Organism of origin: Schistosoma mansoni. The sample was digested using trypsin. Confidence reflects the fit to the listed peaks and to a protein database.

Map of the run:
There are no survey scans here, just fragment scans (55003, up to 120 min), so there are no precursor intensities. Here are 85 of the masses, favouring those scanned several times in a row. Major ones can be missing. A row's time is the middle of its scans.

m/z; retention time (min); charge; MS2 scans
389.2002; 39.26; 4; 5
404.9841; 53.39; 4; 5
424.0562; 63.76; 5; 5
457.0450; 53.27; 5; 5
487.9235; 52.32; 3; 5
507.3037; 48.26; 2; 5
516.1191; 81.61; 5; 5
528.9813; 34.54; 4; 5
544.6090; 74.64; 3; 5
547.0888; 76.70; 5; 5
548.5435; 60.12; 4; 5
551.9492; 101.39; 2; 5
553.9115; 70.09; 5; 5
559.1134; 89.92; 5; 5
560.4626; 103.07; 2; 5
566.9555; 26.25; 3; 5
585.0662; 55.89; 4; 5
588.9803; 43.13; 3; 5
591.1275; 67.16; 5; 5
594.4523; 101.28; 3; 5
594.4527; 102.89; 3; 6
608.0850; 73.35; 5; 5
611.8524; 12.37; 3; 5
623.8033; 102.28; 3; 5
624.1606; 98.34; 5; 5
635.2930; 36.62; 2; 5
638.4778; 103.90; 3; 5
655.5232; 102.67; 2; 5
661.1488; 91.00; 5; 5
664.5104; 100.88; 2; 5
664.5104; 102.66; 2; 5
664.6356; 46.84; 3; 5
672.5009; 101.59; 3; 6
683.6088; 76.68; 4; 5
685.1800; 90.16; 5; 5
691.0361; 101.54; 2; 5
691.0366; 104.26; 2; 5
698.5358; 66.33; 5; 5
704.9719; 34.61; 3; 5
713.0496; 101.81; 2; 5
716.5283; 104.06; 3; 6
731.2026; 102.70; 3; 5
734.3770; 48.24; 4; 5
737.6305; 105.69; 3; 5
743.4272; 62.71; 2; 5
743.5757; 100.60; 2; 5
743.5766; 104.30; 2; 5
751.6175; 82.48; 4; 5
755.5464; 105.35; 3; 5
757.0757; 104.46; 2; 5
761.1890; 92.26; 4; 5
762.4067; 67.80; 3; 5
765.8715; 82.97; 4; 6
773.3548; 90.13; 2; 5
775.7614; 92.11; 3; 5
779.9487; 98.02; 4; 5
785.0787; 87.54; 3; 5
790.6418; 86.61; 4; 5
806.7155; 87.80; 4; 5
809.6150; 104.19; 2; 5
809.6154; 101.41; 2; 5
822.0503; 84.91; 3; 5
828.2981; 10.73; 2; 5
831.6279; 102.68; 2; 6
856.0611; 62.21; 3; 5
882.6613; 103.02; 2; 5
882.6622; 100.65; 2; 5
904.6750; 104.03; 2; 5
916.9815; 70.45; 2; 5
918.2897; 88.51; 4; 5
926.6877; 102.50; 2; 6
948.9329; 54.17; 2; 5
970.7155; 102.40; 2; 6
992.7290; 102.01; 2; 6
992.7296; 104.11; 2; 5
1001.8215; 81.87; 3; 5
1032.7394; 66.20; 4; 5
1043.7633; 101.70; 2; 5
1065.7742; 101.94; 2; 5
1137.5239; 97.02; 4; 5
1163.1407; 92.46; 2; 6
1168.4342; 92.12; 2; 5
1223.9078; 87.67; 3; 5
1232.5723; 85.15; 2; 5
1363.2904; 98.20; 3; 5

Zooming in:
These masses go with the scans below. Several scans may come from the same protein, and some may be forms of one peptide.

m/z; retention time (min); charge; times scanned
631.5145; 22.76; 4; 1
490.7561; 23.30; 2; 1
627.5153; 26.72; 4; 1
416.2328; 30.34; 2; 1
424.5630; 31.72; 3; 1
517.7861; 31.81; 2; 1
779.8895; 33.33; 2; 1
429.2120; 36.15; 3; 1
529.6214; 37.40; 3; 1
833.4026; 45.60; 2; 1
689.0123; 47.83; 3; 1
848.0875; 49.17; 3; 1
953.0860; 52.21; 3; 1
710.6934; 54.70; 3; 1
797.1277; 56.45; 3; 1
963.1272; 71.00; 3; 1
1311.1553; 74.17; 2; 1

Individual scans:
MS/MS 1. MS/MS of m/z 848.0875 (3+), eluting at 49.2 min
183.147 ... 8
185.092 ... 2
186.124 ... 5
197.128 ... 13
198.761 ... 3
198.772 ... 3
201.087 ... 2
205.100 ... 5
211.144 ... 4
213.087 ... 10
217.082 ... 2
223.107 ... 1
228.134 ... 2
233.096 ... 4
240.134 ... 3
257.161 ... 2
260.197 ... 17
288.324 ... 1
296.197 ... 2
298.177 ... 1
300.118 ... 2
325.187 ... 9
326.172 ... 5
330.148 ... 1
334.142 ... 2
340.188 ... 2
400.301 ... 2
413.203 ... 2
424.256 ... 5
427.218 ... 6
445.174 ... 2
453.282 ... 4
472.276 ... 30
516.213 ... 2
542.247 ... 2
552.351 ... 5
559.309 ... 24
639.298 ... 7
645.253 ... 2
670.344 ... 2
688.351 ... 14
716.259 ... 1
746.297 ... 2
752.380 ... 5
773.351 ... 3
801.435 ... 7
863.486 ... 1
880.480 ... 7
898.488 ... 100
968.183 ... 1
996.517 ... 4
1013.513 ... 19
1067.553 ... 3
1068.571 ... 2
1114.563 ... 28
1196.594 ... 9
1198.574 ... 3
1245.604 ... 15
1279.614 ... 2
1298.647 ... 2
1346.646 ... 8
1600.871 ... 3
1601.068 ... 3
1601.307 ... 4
ID: VPVQKPMTDAETMTDPIESPDIK 99%
From: TMF_TATA_bd domain-containing protein (A0A3Q0KU06)
Explained peaks: internal-SP at 185.092, b2 at 197.128, internal-AE at 201.087, internal-MT-CO at 205.100, internal-PI at 211.144, internal-DP at 213.087, internal-TD at 217.082, internal-VQ at 228.134, internal-MT at 233.096, internal-QK at 257.161, y2 at 260.197, b3 at 296.197, internal-SPD at 300.118, internal-PVQ at 325.187, internal-DPI at 326.172, internal-PMT at 330.148, internal-TMT at 334.142, internal-PIE at 340.188, internal-SPDI at 413.203, b4 at 424.256, internal-TDPI at 427.218, internal-PMTD at 445.174, internal-PVQK at 453.282, y4 at 472.276, internal-PMTDA at 516.213, b5 at 552.351, y5 at 559.309, internal-PIESPD at 639.298, internal-PMTDAE at 645.253, y6-H2O at 670.344, y6 at 688.351, y7 at 801.435, b8-H2O at 863.486, y8-H2O at 880.480, y8 at 898.488, b9 at 996.517, y9 at 1013.513, b10 at 1067.553, y10 at 1114.563, b11 at 1196.594, b22^2 at 1198.574, y11 at 1245.604, y12 at 1346.646

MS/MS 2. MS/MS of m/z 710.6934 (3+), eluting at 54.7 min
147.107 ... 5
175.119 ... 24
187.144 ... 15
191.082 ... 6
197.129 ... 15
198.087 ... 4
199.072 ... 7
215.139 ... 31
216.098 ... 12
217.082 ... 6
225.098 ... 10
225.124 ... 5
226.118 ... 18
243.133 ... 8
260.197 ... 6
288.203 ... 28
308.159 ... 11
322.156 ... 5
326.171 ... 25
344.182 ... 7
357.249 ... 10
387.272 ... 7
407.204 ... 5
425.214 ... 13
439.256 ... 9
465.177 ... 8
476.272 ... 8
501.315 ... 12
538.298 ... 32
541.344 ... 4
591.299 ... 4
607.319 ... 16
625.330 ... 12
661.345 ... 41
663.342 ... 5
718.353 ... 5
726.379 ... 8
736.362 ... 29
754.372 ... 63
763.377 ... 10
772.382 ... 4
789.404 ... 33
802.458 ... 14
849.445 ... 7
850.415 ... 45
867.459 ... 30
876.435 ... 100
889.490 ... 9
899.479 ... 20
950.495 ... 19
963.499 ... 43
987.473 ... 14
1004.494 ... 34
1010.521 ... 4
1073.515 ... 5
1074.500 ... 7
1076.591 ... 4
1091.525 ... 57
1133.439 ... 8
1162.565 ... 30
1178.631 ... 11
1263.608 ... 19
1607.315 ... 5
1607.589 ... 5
ID: HSSILSELTASQSQC(cam)NVLR 99%
From: TMF_TATA_bd domain-containing protein (A0A3Q0KU06)
Explained peaks: y1 at 175.119, internal-LT-CO at 187.144, internal-LT-H2O at 197.129, internal-SQ-H2O at 198.087, internal-SE-H2O at 199.072, internal-LT at 215.139, internal-SQ at 216.098, internal-SE at 217.082, b2 at 225.098, internal-EL-H2O at 225.124, internal-EL at 243.133, y2 at 288.203, internal-ELT-H2O at 326.171, internal-ELT at 344.182, y3 at 387.272, b4-H2O at 407.204, b4 at 425.214, y4 at 501.315, b5 at 538.298, b6-H2O at 607.319, b6 at 625.330, y5 at 661.345, a7 at 726.379, b7-H2O at 736.362, b7 at 754.372, y6-NH3 at 772.382, y6 at 789.404, b8-H2O at 849.445, b8 at 867.459, y7 at 876.435, b9-H2O at 950.495, y8-NH3 at 987.473, y8 at 1004.494, y9-H2O at 1073.515, y9-NH3 at 1074.500, y9 at 1091.525, y10 at 1162.565, y11 at 1263.608

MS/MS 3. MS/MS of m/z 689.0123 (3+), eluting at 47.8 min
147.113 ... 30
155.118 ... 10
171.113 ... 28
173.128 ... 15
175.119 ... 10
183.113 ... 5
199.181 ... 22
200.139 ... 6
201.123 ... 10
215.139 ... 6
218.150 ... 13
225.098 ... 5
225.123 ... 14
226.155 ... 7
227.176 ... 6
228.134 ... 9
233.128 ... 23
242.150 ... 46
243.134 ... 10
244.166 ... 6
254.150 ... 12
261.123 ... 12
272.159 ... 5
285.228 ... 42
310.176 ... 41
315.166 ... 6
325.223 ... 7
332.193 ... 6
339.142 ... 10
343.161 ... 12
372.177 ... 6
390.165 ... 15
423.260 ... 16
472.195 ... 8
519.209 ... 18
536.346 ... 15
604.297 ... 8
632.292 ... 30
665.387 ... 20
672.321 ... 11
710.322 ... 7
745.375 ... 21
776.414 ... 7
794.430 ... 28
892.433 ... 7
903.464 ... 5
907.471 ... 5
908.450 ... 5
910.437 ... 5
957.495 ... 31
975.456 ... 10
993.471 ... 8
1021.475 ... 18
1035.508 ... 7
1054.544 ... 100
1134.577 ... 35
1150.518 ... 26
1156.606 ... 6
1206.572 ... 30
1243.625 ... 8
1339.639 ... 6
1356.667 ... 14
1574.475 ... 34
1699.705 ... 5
ID: LGTVNSHNSTPYEELLYK 99%
From: TMF_TATA_bd domain-containing protein (A0A3Q0KU06)
Explained peaks: y1 at 147.113, b2 at 171.113, a3 at 244.166, b3-H2O at 254.150, b3 at 272.159, y2 at 310.176, internal-TVN at 315.166, internal-NSH at 339.142, internal-EEL at 372.177, internal-PYE at 390.165, y3 at 423.260, internal-PYEE at 519.209, y4 at 536.346, internal-PYEEL at 632.292, y5 at 665.387, internal-PYEELL at 745.375, y6-H2O at 776.414, y6 at 794.430, b9-H2O at 892.433, b9 at 910.437, y7 at 957.495, b10-H2O at 993.471, y8 at 1054.544, y11-NH3 at 1339.639, y11 at 1356.667

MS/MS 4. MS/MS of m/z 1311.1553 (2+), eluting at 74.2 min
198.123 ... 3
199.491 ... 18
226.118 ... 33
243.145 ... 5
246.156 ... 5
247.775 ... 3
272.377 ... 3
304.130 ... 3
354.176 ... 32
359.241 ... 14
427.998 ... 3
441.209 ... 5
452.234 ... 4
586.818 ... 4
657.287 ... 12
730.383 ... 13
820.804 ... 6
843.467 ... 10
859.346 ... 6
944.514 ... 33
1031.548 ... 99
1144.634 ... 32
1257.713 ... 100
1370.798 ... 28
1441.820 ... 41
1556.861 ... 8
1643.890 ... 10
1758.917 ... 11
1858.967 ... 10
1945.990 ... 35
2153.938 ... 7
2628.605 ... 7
ID: SSFPQQSTDSDAILLSTLQNEIAR 99%
From: TMF_TATA_bd domain-containing protein (A0A3Q0KU06)
Explained peaks: internal-PQ-CO at 198.123, internal-PQ at 226.118, y2 at 246.156, b3-H2O at 304.130, internal-PQQ at 354.176, y3 at 359.241, internal-PQQS at 441.209, internal-PQQSTD at 657.287, y6 at 730.383, y7 at 843.467, y8 at 944.514, y9 at 1031.548, y10 at 1144.634, y11 at 1257.713, y12 at 1370.798, y14 at 1556.861, y15 at 1643.890, y16 at 1758.917

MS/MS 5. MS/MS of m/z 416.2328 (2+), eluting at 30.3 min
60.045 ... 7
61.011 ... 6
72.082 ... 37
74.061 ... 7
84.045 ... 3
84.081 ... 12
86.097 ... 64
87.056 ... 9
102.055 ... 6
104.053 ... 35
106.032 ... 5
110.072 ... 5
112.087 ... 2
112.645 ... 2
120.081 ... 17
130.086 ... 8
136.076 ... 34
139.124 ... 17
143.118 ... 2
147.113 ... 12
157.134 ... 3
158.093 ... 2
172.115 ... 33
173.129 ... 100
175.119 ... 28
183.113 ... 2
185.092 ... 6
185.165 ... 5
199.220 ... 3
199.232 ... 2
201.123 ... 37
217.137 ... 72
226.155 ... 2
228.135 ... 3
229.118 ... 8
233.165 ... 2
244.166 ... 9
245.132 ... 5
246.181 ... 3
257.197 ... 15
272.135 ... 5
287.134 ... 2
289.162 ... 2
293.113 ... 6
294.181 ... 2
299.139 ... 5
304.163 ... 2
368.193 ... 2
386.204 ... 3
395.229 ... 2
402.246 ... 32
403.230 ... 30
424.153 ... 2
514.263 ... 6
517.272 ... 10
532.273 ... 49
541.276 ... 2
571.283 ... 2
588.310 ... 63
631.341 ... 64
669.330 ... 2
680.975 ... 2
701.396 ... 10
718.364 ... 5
ID: SLVEVER 90%
From: TMF_TATA_bd domain-containing protein (A0A3Q0KU06)
Explained peaks: a1 at 60.045, imm. V at 72.082, imm. E-H2O at 84.045, imm. L/I at 86.097, imm. E at 102.055, imm. R-NH3 at 112.087, y1-NH3 at 158.093, a2 at 173.129, y1 at 175.119, b2-H2O at 183.113, b2 at 201.123, internal-VE at 229.118, y2-NH3 at 287.134, y2 at 304.163, y3-NH3 at 386.204, y3 at 403.230, y4-H2O at 514.263, y4 at 532.273, y5 at 631.341
Likely interfering peptide: MIADINR, 2+, precursor 416.72. Ions: b2 at 245.132, y2 at 289.162, y3 at 402.246, y4 at 517.272, y5 at 588.310, y6 at 701.396

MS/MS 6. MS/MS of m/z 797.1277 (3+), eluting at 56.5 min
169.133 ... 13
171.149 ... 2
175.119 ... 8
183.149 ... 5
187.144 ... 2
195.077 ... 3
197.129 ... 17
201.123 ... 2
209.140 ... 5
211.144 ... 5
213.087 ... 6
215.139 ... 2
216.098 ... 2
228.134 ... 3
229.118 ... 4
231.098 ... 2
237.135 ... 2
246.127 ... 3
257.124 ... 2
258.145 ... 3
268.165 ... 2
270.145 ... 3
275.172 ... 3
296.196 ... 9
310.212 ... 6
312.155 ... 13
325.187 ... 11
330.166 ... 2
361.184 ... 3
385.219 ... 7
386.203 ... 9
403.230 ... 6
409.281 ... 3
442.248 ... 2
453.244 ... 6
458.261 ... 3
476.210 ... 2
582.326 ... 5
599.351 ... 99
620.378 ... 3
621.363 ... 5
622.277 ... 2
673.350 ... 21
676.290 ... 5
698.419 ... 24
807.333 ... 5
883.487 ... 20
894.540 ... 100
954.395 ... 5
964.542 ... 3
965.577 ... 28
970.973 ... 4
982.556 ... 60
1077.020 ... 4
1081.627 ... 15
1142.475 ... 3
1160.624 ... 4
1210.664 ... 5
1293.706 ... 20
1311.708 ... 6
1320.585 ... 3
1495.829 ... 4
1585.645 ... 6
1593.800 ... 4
ID: KTEVSQPLVVETLAPVVPVQQK 99%
From: TMF_TATA_bd domain-containing protein (A0A3Q0KU06)
Explained peaks: internal-PV-CO at 169.133, internal-PL-CO at 183.149, internal-TL-CO at 187.144, internal-PV at 197.129, internal-EV-CO at 201.123, internal-PL at 211.144, internal-TE-H2O at 213.087, internal-TL at 215.139, internal-SQ at 216.098, internal-VQ at 228.134, internal-EV at 229.118, internal-TE at 231.098, internal-QQ at 257.124, y2-NH3 at 258.145, internal-APV at 268.165, y2 at 275.172, internal-PVV at 296.196, internal-PLV at 310.212, internal-TEV-H2O at 312.155, internal-PVQ at 325.187, internal-TEV at 330.166, y3-H2O at 385.219, y3-NH3 at 386.203, y3 at 403.230, internal-PLVV at 409.281, b8^2 at 442.248, internal-PVQQ at 453.244, b4 at 458.261, y5-NH3 at 582.326, y5 at 599.351, internal-PVVPVQ at 620.378, b6 at 673.350, y6 at 698.419, b8 at 883.487, y8 at 894.540, b9-H2O at 964.542, y9 at 965.577, b9 at 982.556, b10 at 1081.627, b11 at 1210.664, b12-H2O at 1293.706, b12 at 1311.708, b14 at 1495.829

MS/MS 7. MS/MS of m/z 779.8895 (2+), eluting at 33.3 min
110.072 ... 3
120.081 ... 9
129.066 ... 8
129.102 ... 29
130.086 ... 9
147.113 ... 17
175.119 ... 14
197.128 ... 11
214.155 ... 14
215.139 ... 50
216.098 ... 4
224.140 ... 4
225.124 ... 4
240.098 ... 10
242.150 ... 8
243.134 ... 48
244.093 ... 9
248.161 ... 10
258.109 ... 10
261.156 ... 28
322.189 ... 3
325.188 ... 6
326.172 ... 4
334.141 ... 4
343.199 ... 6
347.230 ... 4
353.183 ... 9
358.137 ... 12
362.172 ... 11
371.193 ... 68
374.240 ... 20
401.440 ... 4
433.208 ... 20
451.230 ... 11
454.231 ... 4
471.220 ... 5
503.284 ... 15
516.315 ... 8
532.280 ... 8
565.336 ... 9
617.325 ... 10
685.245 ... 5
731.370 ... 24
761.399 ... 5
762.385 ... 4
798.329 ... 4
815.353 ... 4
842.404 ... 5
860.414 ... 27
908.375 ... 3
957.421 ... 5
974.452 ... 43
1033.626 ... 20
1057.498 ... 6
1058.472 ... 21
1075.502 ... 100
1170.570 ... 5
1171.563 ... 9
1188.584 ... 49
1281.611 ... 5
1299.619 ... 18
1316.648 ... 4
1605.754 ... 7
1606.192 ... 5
ID: LEQLTNENNELNK 99%
From: TMF_TATA_bd domain-containing protein (A0A3Q0KU06)
Explained peaks: y1-H2O at 129.102, y1-NH3 at 130.086, y1 at 147.113, internal-QL-CO at 214.155, a2 at 215.139, internal-TN at 216.098, b2-H2O at 225.124, internal-EQ-H2O at 240.098, internal-QL at 242.150, b2 at 243.134, internal-NE at 244.093, internal-EQ at 258.109, y2 at 261.156, a3 at 343.199, b3-H2O at 353.183, internal-NEN at 358.137, b3 at 371.193, y3 at 374.240, internal-NNEL at 471.220, y4 at 503.284, y5 at 617.325, y6 at 731.370, y7-H2O at 842.404, y7 at 860.414, y8-NH3 at 957.421, y8 at 974.452, y9-H2O at 1057.498, y9-NH3 at 1058.472, y9 at 1075.502, y10-H2O at 1170.570, y10-NH3 at 1171.563, y10 at 1188.584, y11-NH3 at 1299.619, y11 at 1316.648

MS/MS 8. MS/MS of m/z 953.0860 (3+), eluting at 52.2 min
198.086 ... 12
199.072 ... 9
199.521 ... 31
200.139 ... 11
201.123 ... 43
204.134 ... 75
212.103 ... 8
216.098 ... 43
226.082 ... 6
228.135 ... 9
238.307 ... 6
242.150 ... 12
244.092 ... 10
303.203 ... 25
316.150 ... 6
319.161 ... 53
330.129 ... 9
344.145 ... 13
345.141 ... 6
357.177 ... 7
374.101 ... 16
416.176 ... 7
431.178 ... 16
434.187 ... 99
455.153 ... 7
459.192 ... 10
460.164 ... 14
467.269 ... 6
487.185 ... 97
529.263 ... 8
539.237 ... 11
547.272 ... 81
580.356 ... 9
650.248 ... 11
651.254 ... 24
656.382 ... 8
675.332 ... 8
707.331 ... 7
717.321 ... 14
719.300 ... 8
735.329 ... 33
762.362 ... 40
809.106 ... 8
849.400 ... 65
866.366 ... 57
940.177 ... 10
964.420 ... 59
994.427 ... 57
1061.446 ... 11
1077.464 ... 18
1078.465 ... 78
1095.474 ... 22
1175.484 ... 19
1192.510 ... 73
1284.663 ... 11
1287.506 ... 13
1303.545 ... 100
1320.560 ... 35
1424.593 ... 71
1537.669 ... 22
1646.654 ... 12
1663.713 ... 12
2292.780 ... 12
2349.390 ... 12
ID: TNEDKFMQTVDDIQNNDSSQIDDGK 99%
From: TMF_TATA_bd domain-containing protein (A0A3Q0KU06)
Explained peaks: b2-H2O at 198.086, b2-NH3 at 199.072, internal-TV at 201.123, y2 at 204.134, b2 at 216.098, internal-NE-H2O at 226.082, internal-IQ at 242.150, internal-NE at 244.092, internal-TVD at 316.150, y3 at 319.161, internal-VDD at 330.129, internal-DDI at 344.145, b3 at 345.141, internal-DIQ at 357.177, y4-H2O at 416.176, internal-TVDD at 431.178, y4 at 434.187, b4 at 460.164, y5-H2O at 529.263, b9-H2O^2 at 539.237, y5 at 547.272, y6 at 675.332, a6 at 707.331, y13^2 at 717.321, b6 at 735.329, y7 at 762.362, y8 at 849.400, b7 at 866.366, y9 at 964.420, b8 at 994.427, y10-NH3 at 1061.446, b9-H2O at 1077.464, y10 at 1078.465, b9 at 1095.474, y11-NH3 at 1175.484, y11 at 1192.510, y12-NH3 at 1303.545, y12 at 1320.560, b12 at 1424.593, b13 at 1537.669, y15-NH3 at 1646.654, y15 at 1663.713

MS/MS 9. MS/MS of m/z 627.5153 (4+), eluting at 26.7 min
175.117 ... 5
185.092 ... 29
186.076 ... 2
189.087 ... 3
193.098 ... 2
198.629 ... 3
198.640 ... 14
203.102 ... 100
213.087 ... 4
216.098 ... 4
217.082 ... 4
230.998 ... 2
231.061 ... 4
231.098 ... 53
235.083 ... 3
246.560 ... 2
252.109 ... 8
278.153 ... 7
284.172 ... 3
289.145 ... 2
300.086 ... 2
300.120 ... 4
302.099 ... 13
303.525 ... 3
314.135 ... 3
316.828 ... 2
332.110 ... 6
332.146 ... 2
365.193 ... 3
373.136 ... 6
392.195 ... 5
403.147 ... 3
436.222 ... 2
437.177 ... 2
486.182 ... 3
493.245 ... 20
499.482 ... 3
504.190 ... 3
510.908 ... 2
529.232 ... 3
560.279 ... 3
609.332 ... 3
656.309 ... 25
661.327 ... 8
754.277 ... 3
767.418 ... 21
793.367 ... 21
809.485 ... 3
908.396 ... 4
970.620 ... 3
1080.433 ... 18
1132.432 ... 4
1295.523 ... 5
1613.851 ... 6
ID: TETTDDAINHNNTGDDHYTNMK 90%
From: TMF_TATA_bd domain-containing protein (A0A3Q0KU06)
Explained peaks: internal-TD-CO at 189.087, a2 at 203.102, b2-H2O at 213.087, internal-NT at 216.098, internal-TD at 217.082, internal-DD at 231.061, b2 at 231.098, internal-NH at 252.109, y2 at 278.153, internal-DDA at 302.099, b3-H2O at 314.135, internal-TDD at 332.110, b3 at 332.146, internal-INH at 365.193, y3 at 392.195, internal-TDDA at 403.147, y4 at 493.245, y5 at 656.309, y6 at 793.367, y7 at 908.396, y9 at 1080.433, y11 at 1295.523

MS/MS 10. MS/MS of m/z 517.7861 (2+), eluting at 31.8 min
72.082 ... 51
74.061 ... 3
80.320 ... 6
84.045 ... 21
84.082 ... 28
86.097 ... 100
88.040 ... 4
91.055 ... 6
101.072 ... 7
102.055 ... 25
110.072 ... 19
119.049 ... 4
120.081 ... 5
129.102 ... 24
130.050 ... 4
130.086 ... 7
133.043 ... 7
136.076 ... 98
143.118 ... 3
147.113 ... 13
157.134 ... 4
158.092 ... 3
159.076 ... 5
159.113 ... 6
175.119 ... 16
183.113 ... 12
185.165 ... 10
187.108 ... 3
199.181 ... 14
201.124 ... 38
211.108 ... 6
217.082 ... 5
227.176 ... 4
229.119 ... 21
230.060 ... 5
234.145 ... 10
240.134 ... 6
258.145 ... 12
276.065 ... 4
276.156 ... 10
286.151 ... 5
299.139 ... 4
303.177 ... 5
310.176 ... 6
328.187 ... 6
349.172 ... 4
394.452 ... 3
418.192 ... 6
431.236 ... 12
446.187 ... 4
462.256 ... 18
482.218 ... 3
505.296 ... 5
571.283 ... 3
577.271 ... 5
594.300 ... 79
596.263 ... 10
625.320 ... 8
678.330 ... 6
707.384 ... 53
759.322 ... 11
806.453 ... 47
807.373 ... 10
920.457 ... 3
ID: EVVIYQQR 99%
From: TMF_TATA_bd domain-containing protein (A0A3Q0KU06)
Explained peaks: imm. V at 72.082, imm. E-H2O at 84.045, imm. L/I at 86.097, imm. Q at 101.072, a1 at 102.055, imm. Y at 136.076, y1-NH3 at 158.092, y1 at 175.119, a2 at 201.124, b2-H2O at 211.108, b2 at 229.119, y2-NH3 at 286.151, y2 at 303.177, b3-H2O at 310.176, b3 at 328.187, y3 at 431.236, y4-NH3 at 577.271, y4 at 594.300, y5 at 707.384, y6 at 806.453

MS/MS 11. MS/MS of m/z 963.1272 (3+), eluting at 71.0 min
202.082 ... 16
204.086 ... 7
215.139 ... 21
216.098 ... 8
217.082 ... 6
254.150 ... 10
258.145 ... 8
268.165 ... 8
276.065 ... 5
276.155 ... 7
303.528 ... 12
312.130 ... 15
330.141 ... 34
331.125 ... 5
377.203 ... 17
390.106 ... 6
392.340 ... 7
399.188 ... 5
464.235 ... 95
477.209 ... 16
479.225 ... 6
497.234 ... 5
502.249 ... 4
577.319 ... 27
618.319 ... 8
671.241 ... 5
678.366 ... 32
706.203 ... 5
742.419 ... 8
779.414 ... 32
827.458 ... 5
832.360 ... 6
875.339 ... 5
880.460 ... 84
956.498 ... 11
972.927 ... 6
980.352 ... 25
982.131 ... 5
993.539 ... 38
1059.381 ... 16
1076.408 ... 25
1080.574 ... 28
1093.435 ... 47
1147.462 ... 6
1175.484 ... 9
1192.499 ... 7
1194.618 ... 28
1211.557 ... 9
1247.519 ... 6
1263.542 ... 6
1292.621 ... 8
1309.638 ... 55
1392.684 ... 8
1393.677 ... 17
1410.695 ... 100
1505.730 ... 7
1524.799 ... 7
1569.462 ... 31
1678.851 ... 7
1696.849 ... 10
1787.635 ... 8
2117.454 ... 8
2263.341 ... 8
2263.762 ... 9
ID: NSQFNDC(cam)NLVATLTDNSLTTTISTEK 99%
From: TMF_TATA_bd domain-containing protein (A0A3Q0KU06)
Explained peaks: b2 at 202.082, internal-TL at 215.139, internal-SQ at 216.098, internal-TD at 217.082, y2-H2O at 258.145, internal-DC(cam) at 276.065, y2 at 276.155, b3-H2O at 312.130, b3 at 330.141, internal-TDN at 331.125, y3 at 377.203, internal-NDC(cam) at 390.106, y4 at 464.235, b4 at 477.209, y5 at 577.319, y6 at 678.366, y7 at 779.414, y8 at 880.460, b8 at 980.352, y9 at 993.539, b9-NH3 at 1076.408, y10 at 1080.574, b9 at 1093.435, b10-NH3 at 1175.484, b10 at 1192.499, y11 at 1194.618, b11 at 1263.542, y12-NH3 at 1292.621, y12 at 1309.638, y13-H2O at 1392.684, y13-NH3 at 1393.677, y13 at 1410.695, y16-NH3 at 1678.851

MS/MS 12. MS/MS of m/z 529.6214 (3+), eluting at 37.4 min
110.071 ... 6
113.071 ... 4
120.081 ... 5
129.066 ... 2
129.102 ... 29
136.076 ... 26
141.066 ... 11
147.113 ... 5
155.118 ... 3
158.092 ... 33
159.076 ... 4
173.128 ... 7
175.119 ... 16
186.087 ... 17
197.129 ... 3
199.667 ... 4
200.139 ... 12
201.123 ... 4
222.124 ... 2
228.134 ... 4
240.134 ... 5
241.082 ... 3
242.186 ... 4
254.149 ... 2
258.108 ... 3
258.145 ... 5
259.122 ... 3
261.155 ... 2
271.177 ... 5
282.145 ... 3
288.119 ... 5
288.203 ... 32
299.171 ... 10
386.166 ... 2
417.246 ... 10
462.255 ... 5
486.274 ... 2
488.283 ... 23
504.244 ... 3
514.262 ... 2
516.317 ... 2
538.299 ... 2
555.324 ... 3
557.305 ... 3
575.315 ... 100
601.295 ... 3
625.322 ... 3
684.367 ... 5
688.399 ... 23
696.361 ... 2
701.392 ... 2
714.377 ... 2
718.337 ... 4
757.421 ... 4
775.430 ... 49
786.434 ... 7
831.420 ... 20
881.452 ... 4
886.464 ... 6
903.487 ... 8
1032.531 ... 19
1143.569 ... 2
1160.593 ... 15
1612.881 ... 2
ID: NALKQEQSLSAELR 99%
From: TMF_TATA_bd domain-containing protein (A0A3Q0KU06)
Explained peaks: internal-SA-H2O at 141.066, a2 at 158.092, internal-SA at 159.076, internal-SL-CO at 173.128, y1 at 175.119, b2 at 186.087, internal-SL at 201.123, internal-LK at 242.186, internal-QE at 258.108, a3 at 271.177, b3-NH3 at 282.145, internal-SAE at 288.119, y2 at 288.203, b3 at 299.171, internal-QEQ at 386.166, y3 at 417.246, y4 at 488.283, internal-KQEQ at 514.262, b5-NH3 at 538.299, b5 at 555.324, y5-H2O at 557.305, y5 at 575.315, b6 at 684.367, y6 at 688.399, y12^2 at 701.392, y7-H2O at 757.421, y7 at 775.430, b8-H2O at 881.452, y8-NH3 at 886.464, y8 at 903.487, y9 at 1032.531, y10-NH3 at 1143.569, y10 at 1160.593

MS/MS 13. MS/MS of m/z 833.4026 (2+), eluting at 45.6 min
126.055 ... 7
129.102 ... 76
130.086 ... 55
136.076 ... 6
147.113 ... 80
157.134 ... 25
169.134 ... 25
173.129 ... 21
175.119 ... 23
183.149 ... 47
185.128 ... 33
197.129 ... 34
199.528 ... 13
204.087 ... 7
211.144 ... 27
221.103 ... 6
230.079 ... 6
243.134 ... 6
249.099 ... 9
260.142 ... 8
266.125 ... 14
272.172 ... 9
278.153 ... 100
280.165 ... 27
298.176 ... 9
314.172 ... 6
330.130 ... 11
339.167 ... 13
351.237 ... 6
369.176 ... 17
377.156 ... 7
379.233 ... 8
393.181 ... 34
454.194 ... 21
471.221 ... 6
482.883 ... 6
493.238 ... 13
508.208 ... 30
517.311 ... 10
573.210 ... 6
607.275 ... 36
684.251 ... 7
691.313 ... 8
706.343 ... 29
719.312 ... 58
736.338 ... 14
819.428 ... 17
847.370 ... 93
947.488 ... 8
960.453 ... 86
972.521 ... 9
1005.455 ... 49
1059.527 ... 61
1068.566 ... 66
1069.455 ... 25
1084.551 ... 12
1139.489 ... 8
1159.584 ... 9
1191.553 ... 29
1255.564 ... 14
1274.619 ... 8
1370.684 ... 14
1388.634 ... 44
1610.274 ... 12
ID: (pyro)-QINDQHQIVVDDMK 99%
From: TMF_TATA_bd domain-containing protein (A0A3Q0KU06)
Explained peaks: y1-H2O at 129.102, y1-NH3 at 130.086, y1 at 147.113, a2 at 197.129, internal-ND at 230.079, y2-H2O at 260.142, internal-QH at 266.125, y2 at 278.153, internal-VVD at 314.172, internal-VDD at 330.130, b3 at 339.167, y3 at 393.181, b4 at 454.194, internal-INDQ at 471.221, y4 at 508.208, y5 at 607.275, a6 at 691.313, y6 at 706.343, b6 at 719.312, y7 at 819.428, b7 at 847.370, y8 at 947.488, b8 at 960.453, b9 at 1059.527, y9 at 1084.551, b12 at 1388.634

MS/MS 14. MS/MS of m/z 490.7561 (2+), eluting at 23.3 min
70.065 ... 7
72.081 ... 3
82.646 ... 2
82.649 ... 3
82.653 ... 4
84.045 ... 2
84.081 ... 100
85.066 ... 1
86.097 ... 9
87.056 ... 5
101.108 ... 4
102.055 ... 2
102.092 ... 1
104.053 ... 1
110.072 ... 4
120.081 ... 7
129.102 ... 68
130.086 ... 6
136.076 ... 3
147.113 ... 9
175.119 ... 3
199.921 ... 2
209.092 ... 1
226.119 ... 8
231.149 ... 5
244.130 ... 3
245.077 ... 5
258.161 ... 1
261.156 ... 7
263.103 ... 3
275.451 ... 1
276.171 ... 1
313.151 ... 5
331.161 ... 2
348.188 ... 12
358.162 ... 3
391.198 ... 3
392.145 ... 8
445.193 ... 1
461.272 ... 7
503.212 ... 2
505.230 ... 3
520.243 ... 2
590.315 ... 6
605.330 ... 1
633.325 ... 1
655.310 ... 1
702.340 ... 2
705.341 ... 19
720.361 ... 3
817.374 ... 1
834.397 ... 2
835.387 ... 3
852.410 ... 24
ID: KFDELSNK 99%
From: TMF_TATA_bd domain-containing protein (A0A3Q0KU06)
Explained peaks: imm. E-H2O at 84.045, imm. K-NH3 at 84.081, imm. L/I at 86.097, imm. N at 87.056, a1 at 101.108, imm. E at 102.055, imm. F at 120.081, y1-H2O at 129.102, y1-NH3 at 130.086, y1 at 147.113, y2-NH3 at 244.130, b2-H2O at 258.161, y2 at 261.156, b2 at 276.171, y3-NH3 at 331.161, y3 at 348.188, internal-DEL at 358.162, b3 at 391.198, internal-FDE at 392.145, internal-DELS at 445.193, y4 at 461.272, b4-NH3 at 503.212, internal-FDEL at 505.230, b4 at 520.243, y5 at 590.315, a5 at 605.330, b5 at 633.325, b6-H2O at 702.340, y6 at 705.341, b6 at 720.361, b7-NH3 at 817.374, b7 at 834.397, y7-NH3 at 835.387, y7 at 852.410

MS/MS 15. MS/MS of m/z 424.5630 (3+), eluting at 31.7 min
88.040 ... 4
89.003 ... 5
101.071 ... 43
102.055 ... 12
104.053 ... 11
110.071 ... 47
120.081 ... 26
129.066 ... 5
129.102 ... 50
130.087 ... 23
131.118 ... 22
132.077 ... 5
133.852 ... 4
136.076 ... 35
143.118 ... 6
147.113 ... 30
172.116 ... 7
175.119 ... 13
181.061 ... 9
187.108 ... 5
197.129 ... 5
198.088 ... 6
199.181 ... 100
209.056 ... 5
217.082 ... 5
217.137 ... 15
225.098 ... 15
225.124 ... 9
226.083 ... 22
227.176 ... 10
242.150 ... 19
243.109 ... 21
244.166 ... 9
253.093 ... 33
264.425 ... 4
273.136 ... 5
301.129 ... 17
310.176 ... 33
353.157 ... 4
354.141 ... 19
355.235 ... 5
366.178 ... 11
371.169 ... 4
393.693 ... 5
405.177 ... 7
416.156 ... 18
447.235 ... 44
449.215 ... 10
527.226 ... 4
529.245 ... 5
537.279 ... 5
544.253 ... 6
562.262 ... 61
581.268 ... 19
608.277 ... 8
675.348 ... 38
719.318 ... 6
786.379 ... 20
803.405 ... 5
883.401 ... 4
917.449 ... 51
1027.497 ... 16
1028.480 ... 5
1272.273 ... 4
ID: LLQNQIDHYK 99%
From: TMF_TATA_bd domain-containing protein (A0A3Q0KU06)
Explained peaks: imm. D at 88.040, imm. Q at 101.071, imm. H at 110.071, y1-H2O at 129.102, y1-NH3 at 130.087, imm. Y at 136.076, y1 at 147.113, a2 at 199.181, internal-DH-CO at 225.098, b2 at 227.176, internal-LQ at 242.150, internal-QN at 243.109, internal-DH at 253.093, internal-HY-CO at 273.136, internal-HY at 301.129, y2 at 310.176, b3 at 355.235, internal-IDH at 366.178, internal-QNQ at 371.169, y6-NH3^2 at 393.693, internal-DHY at 416.156, y3 at 447.235, internal-IDHY at 529.245, y4-H2O at 544.253, y4 at 562.262, y5 at 675.348, y6-NH3 at 786.379, y6 at 803.405, y7 at 917.449, y8-H2O at 1027.497, y8-NH3 at 1028.480

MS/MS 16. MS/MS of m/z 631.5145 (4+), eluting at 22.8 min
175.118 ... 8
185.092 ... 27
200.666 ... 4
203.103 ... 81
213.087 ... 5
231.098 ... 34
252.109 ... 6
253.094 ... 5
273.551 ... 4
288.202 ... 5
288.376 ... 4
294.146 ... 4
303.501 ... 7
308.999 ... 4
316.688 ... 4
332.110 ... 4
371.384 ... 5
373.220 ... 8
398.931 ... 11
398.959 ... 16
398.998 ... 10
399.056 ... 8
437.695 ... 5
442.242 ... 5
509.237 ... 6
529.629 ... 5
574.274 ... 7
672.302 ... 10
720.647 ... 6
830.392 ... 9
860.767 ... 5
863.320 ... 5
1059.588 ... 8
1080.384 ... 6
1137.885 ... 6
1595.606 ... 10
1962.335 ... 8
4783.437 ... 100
Against scan 9, the neutral mass is about 16.00 Da heavier. Shared peaks include scan 9's b2. Moved by the same mass: that scan's y2 to 294.146, y4 to 509.237, y5 to 672.302.
ID: TETTDDAINHNNTGDDHYTNM(ox)K 60% or anything else 40%
From: TMF_TATA_bd domain-containing protein (A0A3Q0KU06), if the peptide is right
Explained peaks: a2 at 203.103, b2-H2O at 213.087, b2 at 231.098, y2 at 294.146, internal-TDD at 332.110, y4 at 509.237, y5 at 672.302

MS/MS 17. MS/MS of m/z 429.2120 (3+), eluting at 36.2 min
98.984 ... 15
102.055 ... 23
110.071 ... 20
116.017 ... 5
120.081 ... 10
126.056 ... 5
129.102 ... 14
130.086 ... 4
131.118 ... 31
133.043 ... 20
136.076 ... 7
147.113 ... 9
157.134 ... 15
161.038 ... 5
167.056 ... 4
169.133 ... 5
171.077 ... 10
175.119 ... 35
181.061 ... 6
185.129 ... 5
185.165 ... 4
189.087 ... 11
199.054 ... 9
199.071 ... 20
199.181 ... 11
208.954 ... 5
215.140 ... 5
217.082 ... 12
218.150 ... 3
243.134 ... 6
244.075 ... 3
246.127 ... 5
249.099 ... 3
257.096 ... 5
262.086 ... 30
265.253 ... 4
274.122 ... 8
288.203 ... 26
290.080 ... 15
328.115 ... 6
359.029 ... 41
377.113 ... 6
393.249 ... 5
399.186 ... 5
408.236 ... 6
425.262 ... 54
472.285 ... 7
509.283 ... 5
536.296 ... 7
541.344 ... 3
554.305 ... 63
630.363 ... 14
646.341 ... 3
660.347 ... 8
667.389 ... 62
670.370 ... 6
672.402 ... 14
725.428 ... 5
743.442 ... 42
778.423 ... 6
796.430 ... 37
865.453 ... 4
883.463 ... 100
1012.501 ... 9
ID: LC(cam)ESELEHLR 99%
From: TMF_TATA_bd domain-containing protein (A0A3Q0KU06)
Explained peaks: imm. E at 102.055, imm. H at 110.071, imm. C(cam) at 133.043, y1 at 175.119, internal-ES-CO at 189.087, internal-ES-H2O at 199.071, internal-EL-CO at 215.140, internal-ES at 217.082, internal-EL at 243.134, a2 at 246.127, internal-C(cam)E-CO at 262.086, b2 at 274.122, y2 at 288.203, internal-C(cam)E at 290.080, internal-C(cam)ES at 377.113, y3-NH3 at 408.236, y3 at 425.262, y4-H2O at 536.296, y4 at 554.305, y5 at 667.389, y6-H2O at 778.423, y6 at 796.430, y7-H2O at 865.453, y7 at 883.463, y8 at 1012.501

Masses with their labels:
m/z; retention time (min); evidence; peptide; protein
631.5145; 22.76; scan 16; TETTDDAINHNNTGDDHYTNM(ox)K (uncertain); TMF_TATA_bd domain-containing protein (A0A3Q0KU06), if the peptide is right
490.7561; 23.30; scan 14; KFDELSNK; TMF_TATA_bd domain-containing protein (A0A3Q0KU06)
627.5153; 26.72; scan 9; TETTDDAINHNNTGDDHYTNMK; TMF_TATA_bd domain-containing protein (A0A3Q0KU06)
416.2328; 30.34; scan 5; SLVEVER; TMF_TATA_bd domain-containing protein (A0A3Q0KU06)
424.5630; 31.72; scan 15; LLQNQIDHYK; TMF_TATA_bd domain-containing protein (A0A3Q0KU06)
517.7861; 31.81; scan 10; EVVIYQQR; TMF_TATA_bd domain-containing protein (A0A3Q0KU06)
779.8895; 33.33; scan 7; LEQLTNENNELNK; TMF_TATA_bd domain-containing protein (A0A3Q0KU06)
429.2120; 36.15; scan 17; LC(cam)ESELEHLR; TMF_TATA_bd domain-containing protein (A0A3Q0KU06)
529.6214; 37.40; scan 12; NALKQEQSLSAELR; TMF_TATA_bd domain-containing protein (A0A3Q0KU06)
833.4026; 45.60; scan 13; (pyro)-QINDQHQIVVDDMK; TMF_TATA_bd domain-containing protein (A0A3Q0KU06)
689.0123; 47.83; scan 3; LGTVNSHNSTPYEELLYK; TMF_TATA_bd domain-containing protein (A0A3Q0KU06)
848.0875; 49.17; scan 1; VPVQKPMTDAETMTDPIESPDIK; TMF_TATA_bd domain-containing protein (A0A3Q0KU06)
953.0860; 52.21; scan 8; TNEDKFMQTVDDIQNNDSSQIDDGK; TMF_TATA_bd domain-containing protein (A0A3Q0KU06)
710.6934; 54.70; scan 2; HSSILSELTASQSQC(cam)NVLR; TMF_TATA_bd domain-containing protein (A0A3Q0KU06)
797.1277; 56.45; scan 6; KTEVSQPLVVETLAPVVPVQQK; TMF_TATA_bd domain-containing protein (A0A3Q0KU06)
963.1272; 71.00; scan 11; NSQFNDC(cam)NLVATLTDNSLTTTISTEK; TMF_TATA_bd domain-containing protein (A0A3Q0KU06)
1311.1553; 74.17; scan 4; SSFPQQSTDSDAILLSTLQNEIAR; TMF_TATA_bd domain-containing protein (A0A3Q0KU06)

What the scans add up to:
- Scans 1, 2, 3, 4, 5, 6, 7, 8, 9, 10, 11, 12, 13, 14, 15 and 17: 16 peptides of TMF_TATA_bd domain-containing protein (A0A3Q0KU06). These scans cover residues 93-114, 280-297, 394-440, 444-451, 567-593, 605-618, 646-658, 662-671, 682-706, 739-748, 817-842, 887-907 and 940-961 of its 1039 residues. Scan 16 may belong here too.